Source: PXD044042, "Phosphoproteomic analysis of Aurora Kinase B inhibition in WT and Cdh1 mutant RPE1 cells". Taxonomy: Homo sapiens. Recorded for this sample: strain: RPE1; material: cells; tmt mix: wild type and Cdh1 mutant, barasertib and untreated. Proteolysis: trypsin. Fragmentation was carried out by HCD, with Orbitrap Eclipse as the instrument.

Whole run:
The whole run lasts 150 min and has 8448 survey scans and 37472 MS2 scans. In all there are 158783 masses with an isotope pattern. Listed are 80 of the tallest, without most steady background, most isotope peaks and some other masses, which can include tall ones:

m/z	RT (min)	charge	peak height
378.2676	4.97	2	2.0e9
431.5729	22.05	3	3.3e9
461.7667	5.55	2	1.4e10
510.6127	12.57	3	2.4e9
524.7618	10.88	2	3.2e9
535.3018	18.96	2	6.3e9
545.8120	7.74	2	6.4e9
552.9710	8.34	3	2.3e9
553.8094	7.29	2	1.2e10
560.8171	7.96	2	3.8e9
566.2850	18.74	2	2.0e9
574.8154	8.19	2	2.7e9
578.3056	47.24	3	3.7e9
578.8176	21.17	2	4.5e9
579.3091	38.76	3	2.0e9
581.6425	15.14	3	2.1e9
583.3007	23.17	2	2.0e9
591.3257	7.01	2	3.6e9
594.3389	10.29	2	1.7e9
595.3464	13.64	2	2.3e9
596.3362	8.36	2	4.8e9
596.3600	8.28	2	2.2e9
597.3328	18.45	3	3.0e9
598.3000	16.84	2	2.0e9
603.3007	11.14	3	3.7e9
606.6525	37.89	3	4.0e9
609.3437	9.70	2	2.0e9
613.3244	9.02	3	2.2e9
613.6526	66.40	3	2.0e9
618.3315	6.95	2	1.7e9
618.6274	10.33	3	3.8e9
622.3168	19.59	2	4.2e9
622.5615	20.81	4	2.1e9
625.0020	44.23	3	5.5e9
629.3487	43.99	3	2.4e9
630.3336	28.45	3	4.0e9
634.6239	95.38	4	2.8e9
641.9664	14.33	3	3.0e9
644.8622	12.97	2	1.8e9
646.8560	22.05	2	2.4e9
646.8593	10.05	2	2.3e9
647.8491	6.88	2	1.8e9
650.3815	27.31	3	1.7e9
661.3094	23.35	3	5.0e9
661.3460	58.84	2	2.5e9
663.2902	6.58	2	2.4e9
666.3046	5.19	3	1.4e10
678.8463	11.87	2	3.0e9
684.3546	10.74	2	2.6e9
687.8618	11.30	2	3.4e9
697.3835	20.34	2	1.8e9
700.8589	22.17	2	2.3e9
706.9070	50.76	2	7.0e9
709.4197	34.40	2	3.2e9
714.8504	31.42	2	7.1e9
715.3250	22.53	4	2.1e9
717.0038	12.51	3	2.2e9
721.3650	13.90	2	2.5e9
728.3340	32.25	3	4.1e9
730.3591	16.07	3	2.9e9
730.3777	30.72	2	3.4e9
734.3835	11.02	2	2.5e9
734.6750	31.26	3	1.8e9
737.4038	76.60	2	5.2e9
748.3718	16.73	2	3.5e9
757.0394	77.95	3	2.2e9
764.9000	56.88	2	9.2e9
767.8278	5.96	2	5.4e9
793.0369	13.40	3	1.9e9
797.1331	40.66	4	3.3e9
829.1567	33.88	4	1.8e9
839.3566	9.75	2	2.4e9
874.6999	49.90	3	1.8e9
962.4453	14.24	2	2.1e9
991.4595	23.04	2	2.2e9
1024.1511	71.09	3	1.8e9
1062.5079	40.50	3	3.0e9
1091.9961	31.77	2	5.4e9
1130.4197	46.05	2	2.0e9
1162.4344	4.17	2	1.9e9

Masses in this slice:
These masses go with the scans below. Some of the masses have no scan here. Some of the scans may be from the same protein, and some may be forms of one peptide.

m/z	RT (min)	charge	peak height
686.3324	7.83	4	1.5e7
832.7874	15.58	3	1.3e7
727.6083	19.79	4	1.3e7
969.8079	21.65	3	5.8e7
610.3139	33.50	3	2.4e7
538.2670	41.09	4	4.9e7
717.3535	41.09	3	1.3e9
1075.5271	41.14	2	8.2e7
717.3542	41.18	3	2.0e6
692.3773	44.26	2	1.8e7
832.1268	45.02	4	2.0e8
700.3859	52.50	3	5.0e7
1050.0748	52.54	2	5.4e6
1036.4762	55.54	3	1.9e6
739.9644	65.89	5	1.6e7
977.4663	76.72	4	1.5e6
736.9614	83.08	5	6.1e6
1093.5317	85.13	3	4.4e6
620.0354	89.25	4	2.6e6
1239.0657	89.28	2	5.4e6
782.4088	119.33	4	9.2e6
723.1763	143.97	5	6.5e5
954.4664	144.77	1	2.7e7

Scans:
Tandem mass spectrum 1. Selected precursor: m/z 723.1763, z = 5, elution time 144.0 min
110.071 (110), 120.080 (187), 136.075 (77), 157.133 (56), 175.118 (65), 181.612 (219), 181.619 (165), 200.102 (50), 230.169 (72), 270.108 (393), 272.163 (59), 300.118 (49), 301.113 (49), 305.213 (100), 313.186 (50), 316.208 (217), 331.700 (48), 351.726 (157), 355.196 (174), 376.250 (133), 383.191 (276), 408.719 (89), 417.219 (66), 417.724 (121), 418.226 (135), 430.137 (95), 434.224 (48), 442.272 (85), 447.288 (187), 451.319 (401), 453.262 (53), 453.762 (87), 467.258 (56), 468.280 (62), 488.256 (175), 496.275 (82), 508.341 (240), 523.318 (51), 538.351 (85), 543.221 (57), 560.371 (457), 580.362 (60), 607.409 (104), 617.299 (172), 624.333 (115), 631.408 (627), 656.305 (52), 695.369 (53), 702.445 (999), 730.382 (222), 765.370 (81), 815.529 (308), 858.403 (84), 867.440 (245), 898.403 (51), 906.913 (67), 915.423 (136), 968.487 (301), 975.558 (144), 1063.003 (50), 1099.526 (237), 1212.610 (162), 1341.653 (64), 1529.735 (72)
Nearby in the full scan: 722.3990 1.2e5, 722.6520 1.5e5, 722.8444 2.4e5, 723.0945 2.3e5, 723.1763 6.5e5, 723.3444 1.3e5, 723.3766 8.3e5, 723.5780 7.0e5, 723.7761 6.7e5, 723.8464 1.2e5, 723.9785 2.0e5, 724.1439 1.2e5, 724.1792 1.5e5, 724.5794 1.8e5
Plausible peptides:
1) [TMTpro]-AALAALC[Carbamidomethyl]PGDLIQAINGESTELMTHLEAQNR - 0.99
Protein: PDZ and LIM domain protein 4 (PDLIM4, P50479)
Peaks accounted for:
ion	m/z
b5	702.445
b4	631.408
b3	560.371
internal-PGD	270.108
b6	815.529
y8	968.487
internal-PGDL	383.191
y7	867.440
y9	1099.526
y6	730.382
b2	447.288
y4	488.256
y5	617.299
y10	1212.610
b7	975.558
y16(2+)	915.423
b1	376.250
internal-PGDLIQ	624.333
H immonium	110.071
intact tag	305.213
internal-C[Carbamidomethyl]PGD	430.137
y15(2+)	858.403
internal-PGDLI	496.275
y13(2+)	765.370
y13	1529.735
y16-17(2+)	906.913
y3	417.219
y1	175.118
y11	1341.653
internal-QA	200.102
y19-17(2+)	1063.003
internal-IQA	313.186
internal-NGE	301.113
y7(2+)	434.224

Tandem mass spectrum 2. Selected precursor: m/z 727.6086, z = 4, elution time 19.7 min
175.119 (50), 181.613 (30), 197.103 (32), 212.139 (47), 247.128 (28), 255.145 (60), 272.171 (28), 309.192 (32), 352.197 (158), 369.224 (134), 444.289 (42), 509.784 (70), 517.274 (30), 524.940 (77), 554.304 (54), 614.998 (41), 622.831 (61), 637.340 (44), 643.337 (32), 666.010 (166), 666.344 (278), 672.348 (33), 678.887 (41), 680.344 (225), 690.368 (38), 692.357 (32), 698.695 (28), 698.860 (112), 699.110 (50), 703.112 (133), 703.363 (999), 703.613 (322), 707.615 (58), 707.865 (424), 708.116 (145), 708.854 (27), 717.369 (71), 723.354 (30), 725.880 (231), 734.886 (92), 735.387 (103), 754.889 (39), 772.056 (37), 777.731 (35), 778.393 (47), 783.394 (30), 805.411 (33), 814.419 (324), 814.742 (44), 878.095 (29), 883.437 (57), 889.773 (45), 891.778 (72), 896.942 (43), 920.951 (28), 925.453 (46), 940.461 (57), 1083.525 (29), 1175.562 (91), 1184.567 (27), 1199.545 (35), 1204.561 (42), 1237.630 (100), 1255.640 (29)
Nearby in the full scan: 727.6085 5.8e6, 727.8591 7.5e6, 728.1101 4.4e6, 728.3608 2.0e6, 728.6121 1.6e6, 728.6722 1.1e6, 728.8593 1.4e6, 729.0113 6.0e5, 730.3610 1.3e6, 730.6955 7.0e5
Plausible peptides:
1) [TMTpro]-RPSGTGTGPEDGRPSLGS[Phospho]PYGQPPR - 0.98
Protein: PDZ and LIM domain protein 4 (PDLIM4, P50479)
Peaks accounted for:
ion	m/z
y7	814.419
y14-98(2+)	725.880
b11(2+)	680.344
y3-17	352.197
y3	369.224
precursor-98(4+)	703.112
y12-98	1237.630
b13(3+)	524.940
y6	717.369
b8(2+)	509.784
b10(2+)	622.831
y2-17	255.145
y9-98	940.461
y8-98	883.437
y5	554.304
y1	175.119
b13-17(2+)	778.393
precursor-17(4+)	723.354
y15-98(2+)	783.394
y2	272.171
b12(2+)	708.854

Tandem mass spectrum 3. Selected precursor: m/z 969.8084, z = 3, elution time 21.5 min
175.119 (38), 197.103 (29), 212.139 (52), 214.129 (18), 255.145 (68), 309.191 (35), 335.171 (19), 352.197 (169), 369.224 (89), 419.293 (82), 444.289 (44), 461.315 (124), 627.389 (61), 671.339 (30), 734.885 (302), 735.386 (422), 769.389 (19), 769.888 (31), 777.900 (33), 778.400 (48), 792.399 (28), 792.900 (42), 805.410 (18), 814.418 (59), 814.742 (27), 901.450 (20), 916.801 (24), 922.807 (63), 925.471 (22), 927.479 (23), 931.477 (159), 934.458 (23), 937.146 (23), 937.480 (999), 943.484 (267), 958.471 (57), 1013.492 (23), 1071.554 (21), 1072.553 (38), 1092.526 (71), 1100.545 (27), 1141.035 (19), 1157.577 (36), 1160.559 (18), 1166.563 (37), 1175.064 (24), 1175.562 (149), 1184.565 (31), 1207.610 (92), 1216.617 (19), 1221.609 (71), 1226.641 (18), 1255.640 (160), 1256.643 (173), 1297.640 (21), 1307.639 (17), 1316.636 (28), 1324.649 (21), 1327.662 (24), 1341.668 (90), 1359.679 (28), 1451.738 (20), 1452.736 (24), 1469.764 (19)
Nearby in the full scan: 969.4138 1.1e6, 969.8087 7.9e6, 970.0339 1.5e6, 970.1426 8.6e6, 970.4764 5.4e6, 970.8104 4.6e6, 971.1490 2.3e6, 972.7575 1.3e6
The same neutral mass as scan 2, at another charge, but 2 min later. A modification may sit on another residue here, which would move the fragments between the two sites. The peaks in common include that scan's y1, y3 and y7.
Plausible peptides:
1) [TMTpro]-RPS[Phospho]GTGTGPEDGRPSLGSPYGQPPR - 0.60
2) [TMTpro]-RPSGT[Phospho]GTGPEDGRPSLGSPYGQPPR - 0.15
3) [TMTpro]-RPSGTGT[Phospho]GPEDGRPSLGSPYGQPPR - 0.15
Protein: PDZ and LIM domain protein 4 (PDLIM4, P50479)
Fragments explained for the leading candidate:
ion	m/z
y14(2+) iso1	735.386
y14(2+)	734.885
y12 iso1	1256.643
y3-17	352.197
y12	1255.640
b1	461.315
b11-98	1341.668
y3	369.224
y2-17	255.145
b3-98	627.389
y7	814.418
y9	958.471
b13-98(2+) iso1	778.400
y15(2+) iso1	792.900
y1	175.119
b13-98(2+)	777.900
b11-98(2+)	671.339
y15(2+)	792.399
y14-17 iso1	1452.736
y24-98(2+)	1175.064
precursor-98(3+)	937.146
y10	1071.554
y14-17	1451.738
y8	901.450
b10-98	1226.641

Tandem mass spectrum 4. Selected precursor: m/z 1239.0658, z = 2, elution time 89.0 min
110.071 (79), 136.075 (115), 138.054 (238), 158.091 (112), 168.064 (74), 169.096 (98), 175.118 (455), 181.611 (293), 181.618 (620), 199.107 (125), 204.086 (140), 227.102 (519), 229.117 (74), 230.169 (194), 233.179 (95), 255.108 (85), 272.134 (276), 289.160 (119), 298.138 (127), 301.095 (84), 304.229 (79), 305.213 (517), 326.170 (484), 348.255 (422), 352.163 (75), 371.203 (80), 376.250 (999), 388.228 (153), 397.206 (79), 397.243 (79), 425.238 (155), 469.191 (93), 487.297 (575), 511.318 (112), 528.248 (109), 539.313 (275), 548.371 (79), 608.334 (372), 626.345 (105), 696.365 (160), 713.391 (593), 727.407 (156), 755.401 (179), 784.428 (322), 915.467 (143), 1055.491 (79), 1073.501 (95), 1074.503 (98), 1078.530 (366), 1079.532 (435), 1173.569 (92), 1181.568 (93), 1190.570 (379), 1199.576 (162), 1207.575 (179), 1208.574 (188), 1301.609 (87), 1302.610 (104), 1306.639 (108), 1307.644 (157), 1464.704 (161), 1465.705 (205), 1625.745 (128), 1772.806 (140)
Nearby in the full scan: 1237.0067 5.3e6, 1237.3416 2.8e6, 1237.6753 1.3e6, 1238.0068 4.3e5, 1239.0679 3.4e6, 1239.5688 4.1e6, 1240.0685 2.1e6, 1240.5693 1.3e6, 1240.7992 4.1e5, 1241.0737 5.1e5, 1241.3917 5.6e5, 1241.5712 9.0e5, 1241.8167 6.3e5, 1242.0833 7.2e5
Plausible peptides:
1) [TMTpro]-AYS[Phospho]FC[Carbamidomethyl]GTVEYMAPEVVNR - 0.98
Protein: Ribosomal protein S6 kinase alpha-3 (RPS6KA3, P51812) (or a close relative)
Peaks accounted for:
ion	m/z
b1	376.250
y6	713.391
y4	487.297
internal-PE	227.102
intact tag	305.213
internal-PEV	326.170
y1	175.118
y9 iso1	1079.532
a1	348.255
b3-98	608.334
y9	1078.530
y7	784.428
y2-17	272.134
b2	539.313
y13 iso1	1465.705
y10 iso1	1208.574
y10	1207.575
b4-98	755.401
y13	1464.704
y6-17	696.365
y11 iso1	1307.644
internal-PEVV	425.238
y3	388.228
y8	915.467
internal-APE	298.138
internal-PE-28	199.107
y2	289.160
Y immonium	136.075
y1-17	158.091
a2	511.318
y11	1306.639
b9-98 iso1	1302.610
b7-98 iso1	1074.503
internal-AP	169.096
b7-98	1073.501
b9-98	1301.609
y3-17	371.203
internal-APEV	397.206
internal-VE	229.117

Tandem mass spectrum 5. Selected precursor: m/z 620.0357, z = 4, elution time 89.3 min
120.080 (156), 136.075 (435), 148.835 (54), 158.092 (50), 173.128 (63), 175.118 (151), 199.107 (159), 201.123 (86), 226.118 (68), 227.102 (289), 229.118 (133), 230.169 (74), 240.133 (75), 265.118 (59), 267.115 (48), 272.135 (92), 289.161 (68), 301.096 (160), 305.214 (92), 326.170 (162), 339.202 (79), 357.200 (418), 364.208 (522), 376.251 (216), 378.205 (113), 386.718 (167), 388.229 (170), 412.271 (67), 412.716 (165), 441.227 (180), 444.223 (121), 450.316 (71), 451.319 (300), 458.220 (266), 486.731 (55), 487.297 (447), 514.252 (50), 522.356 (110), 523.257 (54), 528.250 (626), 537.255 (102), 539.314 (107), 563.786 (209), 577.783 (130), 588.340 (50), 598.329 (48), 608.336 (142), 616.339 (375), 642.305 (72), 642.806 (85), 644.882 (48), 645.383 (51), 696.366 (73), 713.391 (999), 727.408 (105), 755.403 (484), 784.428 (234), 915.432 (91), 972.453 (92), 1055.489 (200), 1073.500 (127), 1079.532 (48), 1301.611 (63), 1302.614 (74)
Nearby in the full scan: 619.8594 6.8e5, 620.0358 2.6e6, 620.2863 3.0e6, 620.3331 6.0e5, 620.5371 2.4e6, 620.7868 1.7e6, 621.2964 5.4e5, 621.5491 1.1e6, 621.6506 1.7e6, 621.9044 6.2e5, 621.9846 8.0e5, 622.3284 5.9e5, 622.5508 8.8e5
Same neutral mass as scan 4, in a different charge state and at about the same time. Recurring here: that scan's b1, b2, y1, y2, y3, y4, y6 and y7.
Plausible peptides:
1) [TMTpro]-AYS[Phospho]FC[Carbamidomethyl]GTVEYMAPEVVNR - 0.99
Protein: Ribosomal protein S6 kinase alpha-3 (RPS6KA3, P51812) (or a close relative)
Peaks accounted for:
ion	m/z
y6	713.391
b4-98	755.403
y4	487.297
Y immonium	136.075
y6(2+)	357.200
y5	616.339
internal-PE	227.102
y7	784.428
b1	376.251
y3	388.229
internal-PEV	326.170
internal-PE-28	199.107
F immonium	120.080
y1	175.118
b3-98	608.336
internal-VE	229.118
b7-98	1073.500
b2	539.314
intact tag	305.214
y2-17	272.135
b6-98	972.453
b5-98	915.432
internal-TV	201.123
b9-98 iso1	1302.614
y6-17	696.366
y2	289.161
internal-TV-28	173.128
b9-98	1301.611
y1-17	158.092
y5-18	598.329

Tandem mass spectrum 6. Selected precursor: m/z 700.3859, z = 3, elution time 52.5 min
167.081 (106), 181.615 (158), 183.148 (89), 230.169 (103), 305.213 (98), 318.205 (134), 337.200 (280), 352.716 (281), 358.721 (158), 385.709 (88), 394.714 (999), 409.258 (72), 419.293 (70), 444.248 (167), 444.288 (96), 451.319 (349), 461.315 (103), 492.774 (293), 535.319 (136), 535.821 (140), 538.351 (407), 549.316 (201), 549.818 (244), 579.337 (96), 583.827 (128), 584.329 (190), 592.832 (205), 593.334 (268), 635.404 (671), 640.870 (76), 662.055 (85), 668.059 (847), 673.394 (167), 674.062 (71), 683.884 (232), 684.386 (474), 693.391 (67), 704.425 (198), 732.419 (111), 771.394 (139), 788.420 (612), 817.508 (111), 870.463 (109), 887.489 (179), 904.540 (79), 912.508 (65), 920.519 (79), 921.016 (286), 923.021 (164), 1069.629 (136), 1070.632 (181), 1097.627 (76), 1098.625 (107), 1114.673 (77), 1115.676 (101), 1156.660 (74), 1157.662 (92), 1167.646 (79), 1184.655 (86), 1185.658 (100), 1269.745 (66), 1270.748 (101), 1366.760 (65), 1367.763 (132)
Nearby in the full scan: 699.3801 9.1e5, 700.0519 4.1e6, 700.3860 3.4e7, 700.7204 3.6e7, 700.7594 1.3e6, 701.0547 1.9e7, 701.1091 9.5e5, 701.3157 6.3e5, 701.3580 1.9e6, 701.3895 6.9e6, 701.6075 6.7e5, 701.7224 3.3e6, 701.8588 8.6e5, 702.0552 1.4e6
Plausible peptides:
1) [TMTpro]-RPDDVPLSLS[Phospho]PSK[TMTpro] - 0.99
Protein: Leucine-rich repeat and WD repeat-containing protein 1 (LRWD1, Q9UFC0)
Peaks accounted for:
ion	m/z
b4(2+)	394.714
y3	635.404
b4	788.420
y2	538.351
y1	451.319
b6(2+)	492.774
y4-98(2+)	352.716
b3(2+)	337.200
b8(2+) iso1	593.334
b7(2+) iso1	549.818
b10-98(2+)	683.884
b8(2+)	592.832
b7(2+)	549.316
y4-98	704.425
a7 iso1	1070.632
b5	887.489
b3	673.394
b5(2+)	444.248
y11(2+)	771.394
a7	1069.629
y3(2+)	318.205
b8-18(2+)	583.827
y5-98	817.508
b5-17	870.463
b1	461.315
y8-98 iso1	1115.676
b8 iso1	1185.658
intact tag	305.213
a8 iso1	1157.662
b4-18(2+)	385.709
b8	1184.655
y6-98	904.540
y8-98	1114.673
b7	1097.627
a8	1156.660
y5-98(2+)	409.258
b10-98	1366.760

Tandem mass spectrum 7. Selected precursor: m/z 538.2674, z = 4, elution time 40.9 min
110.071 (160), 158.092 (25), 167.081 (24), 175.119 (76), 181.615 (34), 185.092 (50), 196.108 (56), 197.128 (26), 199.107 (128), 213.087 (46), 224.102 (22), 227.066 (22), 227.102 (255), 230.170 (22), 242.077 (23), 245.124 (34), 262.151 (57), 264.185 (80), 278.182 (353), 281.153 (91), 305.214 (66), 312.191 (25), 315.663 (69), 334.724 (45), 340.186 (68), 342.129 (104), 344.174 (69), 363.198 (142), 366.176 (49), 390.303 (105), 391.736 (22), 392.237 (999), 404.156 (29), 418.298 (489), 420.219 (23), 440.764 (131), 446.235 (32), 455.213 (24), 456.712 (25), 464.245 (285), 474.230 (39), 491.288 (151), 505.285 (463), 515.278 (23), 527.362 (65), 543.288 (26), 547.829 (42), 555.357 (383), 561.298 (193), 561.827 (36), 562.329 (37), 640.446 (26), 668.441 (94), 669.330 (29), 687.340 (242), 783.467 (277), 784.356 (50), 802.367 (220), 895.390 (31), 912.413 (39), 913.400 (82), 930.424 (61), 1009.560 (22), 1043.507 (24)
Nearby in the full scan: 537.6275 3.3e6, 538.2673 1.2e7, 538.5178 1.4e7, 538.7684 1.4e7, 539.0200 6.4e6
Plausible peptides:
1) [TMTpro]-IHIDPEIQDGS[Phospho]PTTSR - 0.99
Protein: PDZ and LIM domain protein 4 (PDLIM4, P50479)
Peaks accounted for:
ion	m/z
b4(2+)	392.237
b1	418.298
b6(2+)	505.285
b2	555.357
b2(2+)	278.182
y4	464.245
b4	783.467
internal-PE	227.102
y7-98	687.340
y8-98	802.367
y5	561.298
H immonium	110.071
y3	363.198
b5(2+)	440.764
internal-PT	199.107
a1	390.303
internal-DPE	342.129
b3	668.441
y5(2+)	281.153
y1	175.119
y7-98(2+)	344.174
y6-98(2+)	315.663
internal-PEI	340.186
intact tag	305.214
a2	527.362
y9-98	930.424
y2	262.151
internal-DP-28	185.092
internal-HID	366.176
internal-DP	213.087
b3(2+)	334.724
b7(2+) iso1	562.329
b7(2+)	561.827
y2-17	245.124
y4-18	446.235
a3	640.446
y5-18	543.288
y1-17	158.092
internal-IDPE	455.213
y10-98	1043.507
b6	1009.560

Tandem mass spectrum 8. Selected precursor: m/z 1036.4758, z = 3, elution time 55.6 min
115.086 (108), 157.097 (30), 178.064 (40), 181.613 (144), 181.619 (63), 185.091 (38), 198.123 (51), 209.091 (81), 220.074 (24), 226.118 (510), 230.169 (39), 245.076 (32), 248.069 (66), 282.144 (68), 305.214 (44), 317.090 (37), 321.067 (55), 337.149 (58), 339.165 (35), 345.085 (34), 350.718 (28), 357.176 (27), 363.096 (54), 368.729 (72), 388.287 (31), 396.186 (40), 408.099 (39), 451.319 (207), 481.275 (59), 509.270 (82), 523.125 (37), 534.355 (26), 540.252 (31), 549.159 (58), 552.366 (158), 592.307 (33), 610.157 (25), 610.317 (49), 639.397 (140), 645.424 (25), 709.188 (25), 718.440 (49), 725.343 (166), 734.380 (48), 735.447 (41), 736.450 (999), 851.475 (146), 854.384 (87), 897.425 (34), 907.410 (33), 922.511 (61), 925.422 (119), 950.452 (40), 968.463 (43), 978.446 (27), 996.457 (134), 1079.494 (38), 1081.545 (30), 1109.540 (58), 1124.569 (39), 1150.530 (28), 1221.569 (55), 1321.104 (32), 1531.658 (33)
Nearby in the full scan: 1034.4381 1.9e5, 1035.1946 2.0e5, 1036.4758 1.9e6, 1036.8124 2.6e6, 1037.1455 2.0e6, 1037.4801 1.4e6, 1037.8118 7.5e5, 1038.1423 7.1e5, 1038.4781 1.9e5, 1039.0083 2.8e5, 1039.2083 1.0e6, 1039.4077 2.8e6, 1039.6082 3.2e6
Plausible peptides:
1) [Acetyl]-AEPQPPSGGLTDEAALSC[Carbamidomethyl]C[Carbamidomethyl]SDADPSTK[TMTpro] - 0.90
Protein: Lactoylglutathione lyase (GLO1, Q04760)
Peaks accounted for:
ion	m/z
y4	736.450
y1	451.319
y2	552.366
y5	851.475
y3	639.397
internal-PPSGGL	509.270
y4(2+)	368.729
internal-PPS	282.144
y6	922.511
internal-C[Carbamidomethyl]SD	363.096
y4-18	718.440
intact tag	305.214
internal-PPSGG	396.186
y8	1124.569
internal-SC[Carbamidomethyl]C[Carbamidomethyl]	408.099
internal-C[Carbamidomethyl]C[Carbamidomethyl]SD	523.125
internal-PPSG	339.165
internal-C[Carbamidomethyl]SD-18	345.085
y11	1531.658
y2-18	534.355

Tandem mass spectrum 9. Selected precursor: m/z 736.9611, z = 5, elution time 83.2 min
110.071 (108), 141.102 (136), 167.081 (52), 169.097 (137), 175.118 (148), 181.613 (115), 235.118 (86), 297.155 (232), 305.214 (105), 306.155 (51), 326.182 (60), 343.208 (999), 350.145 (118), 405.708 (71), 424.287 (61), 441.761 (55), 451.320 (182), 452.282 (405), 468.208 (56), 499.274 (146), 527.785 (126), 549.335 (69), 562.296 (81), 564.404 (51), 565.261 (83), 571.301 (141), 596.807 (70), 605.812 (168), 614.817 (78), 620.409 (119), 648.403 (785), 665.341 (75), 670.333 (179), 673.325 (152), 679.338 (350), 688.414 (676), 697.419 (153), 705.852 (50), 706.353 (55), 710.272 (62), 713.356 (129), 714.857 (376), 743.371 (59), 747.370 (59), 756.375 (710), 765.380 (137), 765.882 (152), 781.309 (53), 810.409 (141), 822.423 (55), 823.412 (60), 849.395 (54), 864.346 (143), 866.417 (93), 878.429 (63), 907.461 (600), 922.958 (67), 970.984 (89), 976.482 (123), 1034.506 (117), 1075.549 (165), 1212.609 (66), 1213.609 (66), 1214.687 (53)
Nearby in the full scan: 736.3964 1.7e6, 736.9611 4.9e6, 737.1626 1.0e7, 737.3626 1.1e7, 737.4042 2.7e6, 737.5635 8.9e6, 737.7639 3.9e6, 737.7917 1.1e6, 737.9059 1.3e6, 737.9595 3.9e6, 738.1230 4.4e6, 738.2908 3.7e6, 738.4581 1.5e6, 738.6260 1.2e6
Plausible peptides:
1) [TMTpro]-FPVPHN[Deamidated]GSSEATLPAQMS[Phospho]TLHVSPPPSADPAR - 0.90
Protein: PDZ and LIM domain protein 4 (PDLIM4, P50479)
Peaks accounted for:
ion	m/z
y3	343.208
b3	648.403
b12-18(2+)	756.375
y9	907.461
b1	452.282
b11(2+)	714.857
b10(2+)	679.338
internal-PAQ	297.155
b10-18(2+)	670.333
b9-18(2+)	605.812
y11-18	1075.549
b12(2+) iso1	765.882
y1	175.118
b6(2+)	499.274
y8	810.409
b8(2+)	571.301
b12(2+)	765.380
internal-PA	169.097
internal-PA-28	141.102
y7	713.356
b7(2+)	527.785
y10-18	976.482
a3	620.409
internal-PHN[Deamidated]	350.145
H immonium	110.071
intact tag	305.214
y19-98(2+)	970.984
internal-PH	235.118
internal-PPPSAD	565.261
b8-18(2+)	562.296
b9(2+)	614.817
y8(2+)	405.708
b2	549.335
y12-18	1212.609
y12-18 iso1	1213.609
a1	424.287
y3-17	326.182
internal-PPSAD	468.208
b11-18(2+) iso1	706.353
b5(2+)	441.761
b11-18(2+)	705.852

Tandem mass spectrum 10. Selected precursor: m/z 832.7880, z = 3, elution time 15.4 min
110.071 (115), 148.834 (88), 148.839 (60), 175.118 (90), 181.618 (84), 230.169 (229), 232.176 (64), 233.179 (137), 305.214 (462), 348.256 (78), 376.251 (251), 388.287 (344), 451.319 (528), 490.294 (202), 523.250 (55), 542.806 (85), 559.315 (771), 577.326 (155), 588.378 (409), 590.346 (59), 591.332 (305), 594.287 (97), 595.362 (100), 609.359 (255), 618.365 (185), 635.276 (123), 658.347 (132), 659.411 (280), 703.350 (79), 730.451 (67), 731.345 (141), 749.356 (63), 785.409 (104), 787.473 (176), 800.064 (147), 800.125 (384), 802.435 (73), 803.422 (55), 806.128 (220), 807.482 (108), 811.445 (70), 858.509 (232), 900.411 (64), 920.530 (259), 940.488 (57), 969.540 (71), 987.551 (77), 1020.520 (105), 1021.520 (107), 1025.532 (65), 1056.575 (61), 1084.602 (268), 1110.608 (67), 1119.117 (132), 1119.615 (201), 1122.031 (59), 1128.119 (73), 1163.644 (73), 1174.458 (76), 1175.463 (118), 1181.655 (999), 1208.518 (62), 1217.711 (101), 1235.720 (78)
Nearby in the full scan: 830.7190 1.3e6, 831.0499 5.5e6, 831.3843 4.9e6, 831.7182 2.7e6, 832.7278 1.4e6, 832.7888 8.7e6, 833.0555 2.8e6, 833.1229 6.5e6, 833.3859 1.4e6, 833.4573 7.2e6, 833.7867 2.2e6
Plausible peptides:
1) [TMTpro]-ANS[Phospho]PEK[TMTpro]PPEAGAAHK[TMTpro] - 0.99
Protein: Leucine-rich repeat and WD repeat-containing protein 1 (LRWD1, Q9UFC0)
Peaks accounted for:
ion	m/z
y9	1181.655
b3-98	559.315
y1	451.319
intact tag	305.214
y2	588.378
precursor-98(3+)	800.125
y9(2+)	591.332
y3	659.411
y8	1084.602
y12(2+)	920.530
b6-98(2+)	609.359
b1	376.251
y6	858.509
b2	490.294
y5	787.473
b6(2+)	658.347
H immonium	110.071
y10(2+)	807.482
b5-98	785.409
b6-98	1217.711
y8(2+)	542.806
a1	348.256
y7	987.551
y9-18	1163.644
y7-18	969.540
y4	730.451
internal-PPEAGA	523.250

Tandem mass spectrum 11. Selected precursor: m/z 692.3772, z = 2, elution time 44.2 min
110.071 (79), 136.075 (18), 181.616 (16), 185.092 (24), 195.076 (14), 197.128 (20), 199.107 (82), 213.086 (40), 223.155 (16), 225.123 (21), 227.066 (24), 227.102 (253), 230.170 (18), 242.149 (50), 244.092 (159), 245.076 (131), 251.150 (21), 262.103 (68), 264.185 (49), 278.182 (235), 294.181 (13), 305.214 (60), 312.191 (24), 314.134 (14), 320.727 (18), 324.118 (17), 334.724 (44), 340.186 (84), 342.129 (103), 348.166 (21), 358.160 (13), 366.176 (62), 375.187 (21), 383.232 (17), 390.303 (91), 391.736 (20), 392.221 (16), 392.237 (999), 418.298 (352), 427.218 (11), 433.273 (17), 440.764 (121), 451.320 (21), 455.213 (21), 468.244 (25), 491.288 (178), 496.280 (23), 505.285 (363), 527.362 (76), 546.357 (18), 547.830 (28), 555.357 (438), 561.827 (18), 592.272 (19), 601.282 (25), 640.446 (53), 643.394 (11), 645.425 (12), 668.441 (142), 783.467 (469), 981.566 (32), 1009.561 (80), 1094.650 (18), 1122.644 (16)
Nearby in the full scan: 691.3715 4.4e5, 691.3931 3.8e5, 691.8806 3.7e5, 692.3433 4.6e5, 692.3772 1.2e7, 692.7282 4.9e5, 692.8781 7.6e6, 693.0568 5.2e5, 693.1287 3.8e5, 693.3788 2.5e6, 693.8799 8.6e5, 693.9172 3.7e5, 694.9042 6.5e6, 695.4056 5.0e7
Compared with scan 7, the neutral mass is about 766.30 Da lighter. Recurring here: that scan's b2, b3, b4, b4(2+), b5(2+), b6, b6(2+) and b7(2+).
Plausible peptides:
1) [TMTpro]-IHIDPEIQD - 0.99
Protein: PDZ and LIM domain protein 4 (PDLIM4, P50479)
Peaks accounted for:
ion	m/z
b4(2+)	392.237
b4	783.467
b2	555.357
b6(2+)	505.285
b1	418.298
internal-PE	227.102
y2-18	244.092
b3	668.441
y2-17	245.076
b5(2+)	440.764
internal-DPE	342.129
a1	390.303
internal-PEI	340.186
internal-PE-28	199.107
b6	1009.561
H immonium	110.071
a2	527.362
y2	262.103
internal-HID	366.176
intact tag	305.214
a3	640.446
internal-IQ	242.149
internal-DP	213.086
a6	981.566
internal-PEIQ	468.244
y5	601.282
internal-DP-28	185.092
b6-18(2+)	496.280
internal-IDPE	455.213
internal-HI	251.150
y3	375.187
a7	1094.650
b7(2+)	561.827
internal-DPE-18	324.118
b4-18(2+)	383.232
internal-HI-28	223.155
b7	1122.644
y3-17	358.160

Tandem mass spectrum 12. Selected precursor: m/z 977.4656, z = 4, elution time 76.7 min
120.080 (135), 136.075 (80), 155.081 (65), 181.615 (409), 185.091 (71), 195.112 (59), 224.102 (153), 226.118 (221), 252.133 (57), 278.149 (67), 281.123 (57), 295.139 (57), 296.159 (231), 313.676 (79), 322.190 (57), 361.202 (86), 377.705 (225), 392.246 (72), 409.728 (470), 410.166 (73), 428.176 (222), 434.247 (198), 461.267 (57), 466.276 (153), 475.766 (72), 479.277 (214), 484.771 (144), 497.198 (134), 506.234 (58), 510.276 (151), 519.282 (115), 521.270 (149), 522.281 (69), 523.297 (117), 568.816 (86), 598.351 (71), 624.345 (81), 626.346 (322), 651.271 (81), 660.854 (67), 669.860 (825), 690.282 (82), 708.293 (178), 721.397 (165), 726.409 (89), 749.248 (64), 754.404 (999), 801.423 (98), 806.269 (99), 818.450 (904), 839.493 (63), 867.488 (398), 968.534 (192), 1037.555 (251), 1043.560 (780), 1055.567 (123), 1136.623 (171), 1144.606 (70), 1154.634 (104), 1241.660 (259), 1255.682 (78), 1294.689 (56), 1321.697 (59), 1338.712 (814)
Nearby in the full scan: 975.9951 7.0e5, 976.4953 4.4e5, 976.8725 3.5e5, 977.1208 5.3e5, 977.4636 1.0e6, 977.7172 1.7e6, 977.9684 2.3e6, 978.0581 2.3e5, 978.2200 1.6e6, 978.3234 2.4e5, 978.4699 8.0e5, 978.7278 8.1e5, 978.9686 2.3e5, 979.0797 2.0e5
Plausible peptides:
1) [TMTpro]-SSFQITSVTTDYEGPGS[Phospho]PGASDPPTPQPPTGPPPR - 0.60
2) [TMTpro]-SSFQITSVTT[Phospho]DYEGPGSPGASDPPTPQPPTGPPPR - 0.20
3) [TMTpro]-SSFQITSVTTDY[Phospho]EGPGSPGASDPPTPQPPTGPPPR - 0.10
4) [TMTpro]-SSFQITSVTTDYEGPGSPGAS[Phospho]DPPTPQPPTGPPPR - 0.10
Protein: TSC22 domain family protein 4 (TSC22D4, Q9Y3Q8)
Fragments explained for the leading candidate:
ion	m/z
b4	754.404
y8	818.450
y13(2+)	669.860
y13	1338.712
y10	1043.560
y8(2+)	409.728
b5	867.488
b3	626.346
y12	1241.660
b7-18	1037.555
internal-PPT	296.159
internal-PGASD	428.176
internal-PQ	226.118
b2	479.277
b6	968.534
b8-18	1136.623
y7	721.397
y4	466.276
internal-PPTPQ	521.270
F immonium	120.080
b7	1055.567
y5	523.297
b8	1154.634
y8-17	801.423
a4	726.409
y7(2+)	361.202
y6	624.345
Y immonium	136.075
b9	1255.682
b1	392.246
a3	598.351
y11	1144.606
y10(2+)	522.281
internal-PPT-18	278.149
y13-18(2+)	660.854
internal-GP	155.081
a5	839.493
y13-17	1321.697
internal-PP	195.112
b2-18	461.267
internal-GPP	252.133

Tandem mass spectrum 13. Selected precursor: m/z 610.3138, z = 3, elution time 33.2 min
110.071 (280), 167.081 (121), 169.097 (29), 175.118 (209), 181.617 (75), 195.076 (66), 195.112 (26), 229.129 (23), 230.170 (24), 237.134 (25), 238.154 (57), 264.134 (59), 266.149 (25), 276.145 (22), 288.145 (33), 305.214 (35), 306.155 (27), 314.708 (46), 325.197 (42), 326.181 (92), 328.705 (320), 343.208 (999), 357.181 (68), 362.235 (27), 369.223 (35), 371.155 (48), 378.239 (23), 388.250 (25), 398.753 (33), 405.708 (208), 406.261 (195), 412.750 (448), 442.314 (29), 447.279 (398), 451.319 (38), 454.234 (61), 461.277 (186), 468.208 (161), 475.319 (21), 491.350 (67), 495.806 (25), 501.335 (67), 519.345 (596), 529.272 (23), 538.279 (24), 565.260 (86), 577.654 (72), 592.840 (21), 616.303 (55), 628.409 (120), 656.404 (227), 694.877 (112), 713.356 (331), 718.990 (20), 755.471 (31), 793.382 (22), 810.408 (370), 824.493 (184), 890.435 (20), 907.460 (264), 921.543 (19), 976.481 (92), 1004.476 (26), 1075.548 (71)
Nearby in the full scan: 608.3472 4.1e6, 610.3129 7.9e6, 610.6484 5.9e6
Compared with scan 9, the neutral mass is about 1851.85 Da lighter. Shared peaks include scan 9's y1, y3, y7, y8, y8(2+) and y9.
Plausible peptides:
1) [TMTpro]-TLHVS[Phospho]PPPSADPAR - 0.99
Protein: PDZ and LIM domain protein 4 (PDLIM4, P50479)
Peaks accounted for:
ion	m/z
y3	343.208
b2	519.345
b5-98(2+)	412.750
y8	810.408
y7	713.356
b3(2+)	328.705
H immonium	110.071
y9	907.460
b3	656.404
y1	175.118
y8(2+)	405.708
b1	406.261
b6-98(2+)	461.277
b5-98	824.493
internal-PPSAD	468.208
a3	628.409
b11-98(2+)	694.877
y3-17	326.181
y10-98	976.481
internal-PPPSAD	565.260
precursor-98(3+)	577.654
y11-98	1075.548
y7(2+)	357.181
b2-18	501.335
a2	491.350
y9(2+)	454.234
y6	616.303
internal-PSAD	371.155
y3-18	325.197
intact tag	305.214
b4	755.471
internal-PA	169.097
internal-PP	195.112
internal-HV	237.134
y11-98(2+)	538.279
b4(2+)	378.239
y2-17	229.129
y5	529.272
y8-17	793.382
y9-17	890.435
b6-98	921.543

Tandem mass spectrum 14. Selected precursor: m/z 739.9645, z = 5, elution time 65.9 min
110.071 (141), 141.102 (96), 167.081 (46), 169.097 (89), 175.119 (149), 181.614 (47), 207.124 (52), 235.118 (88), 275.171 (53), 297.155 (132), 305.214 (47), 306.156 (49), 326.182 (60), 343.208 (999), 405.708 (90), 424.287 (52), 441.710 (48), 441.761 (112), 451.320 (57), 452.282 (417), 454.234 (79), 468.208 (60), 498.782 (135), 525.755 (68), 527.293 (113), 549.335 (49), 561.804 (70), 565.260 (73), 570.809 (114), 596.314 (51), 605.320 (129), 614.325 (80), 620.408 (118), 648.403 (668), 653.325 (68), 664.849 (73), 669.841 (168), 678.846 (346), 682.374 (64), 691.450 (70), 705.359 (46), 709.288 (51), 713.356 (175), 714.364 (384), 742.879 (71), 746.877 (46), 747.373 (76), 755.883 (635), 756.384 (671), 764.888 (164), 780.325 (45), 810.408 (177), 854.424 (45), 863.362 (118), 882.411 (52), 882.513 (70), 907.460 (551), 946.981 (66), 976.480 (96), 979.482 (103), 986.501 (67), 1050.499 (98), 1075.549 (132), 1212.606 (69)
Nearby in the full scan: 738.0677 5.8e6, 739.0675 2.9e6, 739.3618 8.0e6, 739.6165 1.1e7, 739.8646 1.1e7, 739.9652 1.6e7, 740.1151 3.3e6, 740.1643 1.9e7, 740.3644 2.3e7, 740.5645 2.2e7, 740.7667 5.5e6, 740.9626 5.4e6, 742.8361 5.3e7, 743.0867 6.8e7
Relative to scan 9, the neutral mass is about 15.02 Da heavier. Recurring here: that scan's b3, b5(2+), y1, y3, y7, y8, y8(2+) and y9.
Plausible peptides:
1) [TMTpro]-FPVPHNGSSEATLPAQM[Oxidation]STLHVS[Phospho]PPPSADPAR - 0.99
Protein: PDZ and LIM domain protein 4 (PDLIM4, P50479)
Peaks accounted for:
ion	m/z
y3	343.208
b12-18(2+) iso1	756.384
b3	648.403
b12-18(2+)	755.883
y9	907.460
b1	452.282
b11(2+)	714.364
b10(2+)	678.846
y8	810.408
y7	713.356
b10-18(2+)	669.841
b12(2+)	764.888
y1	175.119
H immonium	110.071
b6(2+)	498.782
internal-PAQ	297.155
y11-98	1075.549
b9-18(2+)	605.320
a3	620.408
b8(2+)	570.809
b7(2+)	527.293
b5(2+)	441.761
internal-PA-28	141.102
y10-98	976.480
y8(2+)	405.708
internal-PA	169.097
internal-PH	235.118
b9(2+)	614.325
y9(2+)	454.234
internal-PPPSAD	565.260
b8-18(2+)	561.804
b5	882.513
y12-98	1212.606
y3-17	326.182
internal-PPSAD	468.208
internal-PH-28	207.124
a1	424.287
b2	549.335
intact tag	305.214
b11-18(2+)	705.359

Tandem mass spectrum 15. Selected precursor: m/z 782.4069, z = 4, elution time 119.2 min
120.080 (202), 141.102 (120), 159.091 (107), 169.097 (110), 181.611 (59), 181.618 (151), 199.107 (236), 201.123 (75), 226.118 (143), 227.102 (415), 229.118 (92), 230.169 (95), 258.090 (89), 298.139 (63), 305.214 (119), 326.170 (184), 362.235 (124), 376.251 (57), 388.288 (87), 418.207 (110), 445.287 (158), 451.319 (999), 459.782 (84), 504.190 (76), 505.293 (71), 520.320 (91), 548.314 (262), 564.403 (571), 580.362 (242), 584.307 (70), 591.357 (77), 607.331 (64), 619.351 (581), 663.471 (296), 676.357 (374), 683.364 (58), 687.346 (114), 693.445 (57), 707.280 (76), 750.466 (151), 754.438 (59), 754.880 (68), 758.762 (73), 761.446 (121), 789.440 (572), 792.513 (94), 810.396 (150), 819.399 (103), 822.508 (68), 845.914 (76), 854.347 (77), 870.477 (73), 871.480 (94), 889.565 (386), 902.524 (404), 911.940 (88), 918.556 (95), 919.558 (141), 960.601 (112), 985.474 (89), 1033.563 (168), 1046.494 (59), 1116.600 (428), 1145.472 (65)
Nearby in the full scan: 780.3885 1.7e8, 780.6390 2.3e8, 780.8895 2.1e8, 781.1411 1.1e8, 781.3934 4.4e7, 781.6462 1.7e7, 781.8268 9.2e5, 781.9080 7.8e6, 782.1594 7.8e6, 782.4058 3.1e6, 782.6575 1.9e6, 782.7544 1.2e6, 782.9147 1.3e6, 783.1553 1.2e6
Plausible peptides:
1) [TMTpro]-AENGLLMT[Phospho]PC[Carbamidomethyl]YTANFVAPEVLK[TMTpro] - 0.99
Protein: Ribosomal protein S6 kinase alpha-3 (RPS6KA3, P51812) (or a close relative)
Peaks accounted for:
ion	m/z
y1	451.319
b5	789.440
y2	564.403
b8-98	1116.600
internal-PE	227.102
b6	902.524
y5	889.565
b4	676.357
y3	663.471
internal-PE-28	199.107
F immonium	120.080
internal-PEV	326.170
b7	1033.563
y5(2+)	445.287
a5	761.446
internal-AP-28	141.102
intact tag	305.214
y6	960.601
internal-AP	169.097
y4	792.513
internal-EV	229.118
internal-PC[Carbamidomethyl]	258.090
internal-PC[Carbamidomethyl]YTAN	707.280
internal-EV-28	201.123
b2	505.293
internal-APE	298.139
b1	376.251

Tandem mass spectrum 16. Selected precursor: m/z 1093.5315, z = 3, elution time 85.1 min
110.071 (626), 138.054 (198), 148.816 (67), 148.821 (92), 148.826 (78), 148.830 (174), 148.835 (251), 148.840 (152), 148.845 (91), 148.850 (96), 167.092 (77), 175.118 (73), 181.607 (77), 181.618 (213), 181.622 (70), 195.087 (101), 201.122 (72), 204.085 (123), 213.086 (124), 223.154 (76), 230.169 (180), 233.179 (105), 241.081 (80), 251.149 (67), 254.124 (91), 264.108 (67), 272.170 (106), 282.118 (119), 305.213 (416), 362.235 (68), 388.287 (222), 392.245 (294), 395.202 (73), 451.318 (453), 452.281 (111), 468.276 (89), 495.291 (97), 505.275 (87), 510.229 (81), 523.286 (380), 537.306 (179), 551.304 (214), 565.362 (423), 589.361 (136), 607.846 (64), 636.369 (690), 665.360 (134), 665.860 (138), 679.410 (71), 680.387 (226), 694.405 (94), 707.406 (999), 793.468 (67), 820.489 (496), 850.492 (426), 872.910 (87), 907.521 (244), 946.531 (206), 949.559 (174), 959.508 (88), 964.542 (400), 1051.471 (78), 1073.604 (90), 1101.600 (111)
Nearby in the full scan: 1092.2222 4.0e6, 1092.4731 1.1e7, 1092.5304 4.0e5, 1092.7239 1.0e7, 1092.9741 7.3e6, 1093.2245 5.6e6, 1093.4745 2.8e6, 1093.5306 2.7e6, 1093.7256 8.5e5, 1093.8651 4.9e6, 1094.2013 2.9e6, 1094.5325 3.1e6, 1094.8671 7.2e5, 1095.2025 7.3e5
Plausible peptides:
1) [TMTpro]-SMLAISGHLDS[Phospho]DDDSGSGSLVGIDNK[TMTpro] - 0.30
2) [TMTpro]-SMLAISGHLDSDDDSGSGS[Phospho]LVGIDNK[TMTpro] - 0.25
3) [TMTpro]-SMLAISGHLDSDDDS[Phospho]GSGSLVGIDNK[TMTpro] - 0.25
4) [TMTpro]-SMLAISGHLDSDDDSGS[Phospho]GSLVGIDNK[TMTpro] - 0.20
Protein: TSC22 domain family protein 4 (TSC22D4, Q9Y3Q8)
Fragments explained for the leading candidate:
ion	m/z
b4	707.406
b3	636.369
H immonium	110.071
b5	820.489
y1	451.318
y5	850.492
y2	565.362
intact tag	305.213
b7	964.542
b2	523.286
b1	392.245
b6	907.521
y3	680.387
b8(2+)	551.304
b7-18	946.531
y6	949.559
b10(2+) iso1	665.860
b10(2+)	665.360
internal-SGH	282.118
b8	1101.600
internal-GH	195.087
a2	495.291
a8	1073.604
b2-18	505.275
internal-GH-28	167.092
internal-HL-28	223.154
internal-ISGH	395.202
internal-IS	201.122
a4	679.410
internal-SGH-18	264.108
y4	793.468
internal-HL	251.149
b9(2+)	607.846

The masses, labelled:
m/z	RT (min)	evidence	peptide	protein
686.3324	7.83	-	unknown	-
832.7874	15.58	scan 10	[TMTpro]-ANS[Phospho]PEK[TMTpro]PPEAGAAHK[TMTpro]	LRWD1
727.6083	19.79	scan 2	[TMTpro]-RPSGTGTGPEDGRPSLGS[Phospho]PYGQPPR	PDLIM4
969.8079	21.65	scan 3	[TMTpro]-RPS[Phospho]GTGTGPEDGRPSLGSPYGQPPR (site uncertain)	PDLIM4
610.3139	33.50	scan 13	[TMTpro]-TLHVS[Phospho]PPPSADPAR	PDLIM4
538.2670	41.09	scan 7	[TMTpro]-IHIDPEIQDGS[Phospho]PTTSR	PDLIM4
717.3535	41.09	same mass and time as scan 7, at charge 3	[TMTpro]-IHIDPEIQDGS[Phospho]PTTSR	PDLIM4
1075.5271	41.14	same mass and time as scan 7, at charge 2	[TMTpro]-IHIDPEIQDGS[Phospho]PTTSR	PDLIM4
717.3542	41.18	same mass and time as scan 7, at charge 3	[TMTpro]-IHIDPEIQDGS[Phospho]PTTSR	PDLIM4
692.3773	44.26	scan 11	[TMTpro]-IHIDPEIQD	PDLIM4
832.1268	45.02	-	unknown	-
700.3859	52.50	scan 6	[TMTpro]-RPDDVPLSLS[Phospho]PSK[TMTpro]	LRWD1
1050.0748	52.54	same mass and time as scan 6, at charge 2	[TMTpro]-RPDDVPLSLS[Phospho]PSK[TMTpro]	LRWD1
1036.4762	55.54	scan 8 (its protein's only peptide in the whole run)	[Acetyl]-AEPQPPSGGLTDEAALSC[Carbamidomethyl]C[Carbamidomethyl]SDADPSTK[TMTpro]	GLO1 (rests on one peptide)
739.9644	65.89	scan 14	[TMTpro]-FPVPHNGSSEATLPAQM[Oxidation]STLHVS[Phospho]PPPSADPAR	PDLIM4
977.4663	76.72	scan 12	[TMTpro]-SSFQITSVTTDYEGPGS[Phospho]PGASDPPTPQPPTGPPPR (site uncertain)	TSC22D4
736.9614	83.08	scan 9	[TMTpro]-FPVPHN[Deamidated]GSSEATLPAQMS[Phospho]TLHVSPPPSADPAR	PDLIM4
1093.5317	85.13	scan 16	[TMTpro]-SMLAISGHLDS[Phospho]DDDSGSGSLVGIDNK[TMTpro] (site uncertain)	TSC22D4
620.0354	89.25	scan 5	[TMTpro]-AYS[Phospho]FC[Carbamidomethyl]GTVEYMAPEVVNR	RPS6KA3 (or a close relative)
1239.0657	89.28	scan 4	[TMTpro]-AYS[Phospho]FC[Carbamidomethyl]GTVEYMAPEVVNR	RPS6KA3 (or a close relative)
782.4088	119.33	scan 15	[TMTpro]-AENGLLMT[Phospho]PC[Carbamidomethyl]YTANFVAPEVLK[TMTpro]	RPS6KA3 (or a close relative)
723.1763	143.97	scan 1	[TMTpro]-AALAALC[Carbamidomethyl]PGDLIQAINGESTELMTHLEAQNR	PDLIM4
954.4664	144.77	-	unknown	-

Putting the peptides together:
- Scans 1, 2, 3, 7, 9, 11, 13 and 14: 6 peptides of PDZ and LIM domain protein 4 (PDLIM4, P50479). These scans cover residues 38-68 and 102-174 of its 330 residues.
- Scans 4, 5 and 15: 2 peptides of Ribosomal protein S6 kinase alpha-3 (RPS6KA3, P51812). These scans cover residues 225-242 and 570-591 of its 740 residues. Each could also come from a close relative.
- Scans 6 and 10: 2 peptides of Leucine-rich repeat and WD repeat-containing protein 1 (LRWD1, Q9UFC0). These scans cover residues 210-224 and 234-246 of its 647 residues.
- Scans 12 and 16: 2 peptides of TSC22 domain family protein 4 (TSC22D4, Q9Y3Q8). These scans cover residues 8-42 and 296-321 of its 395 residues.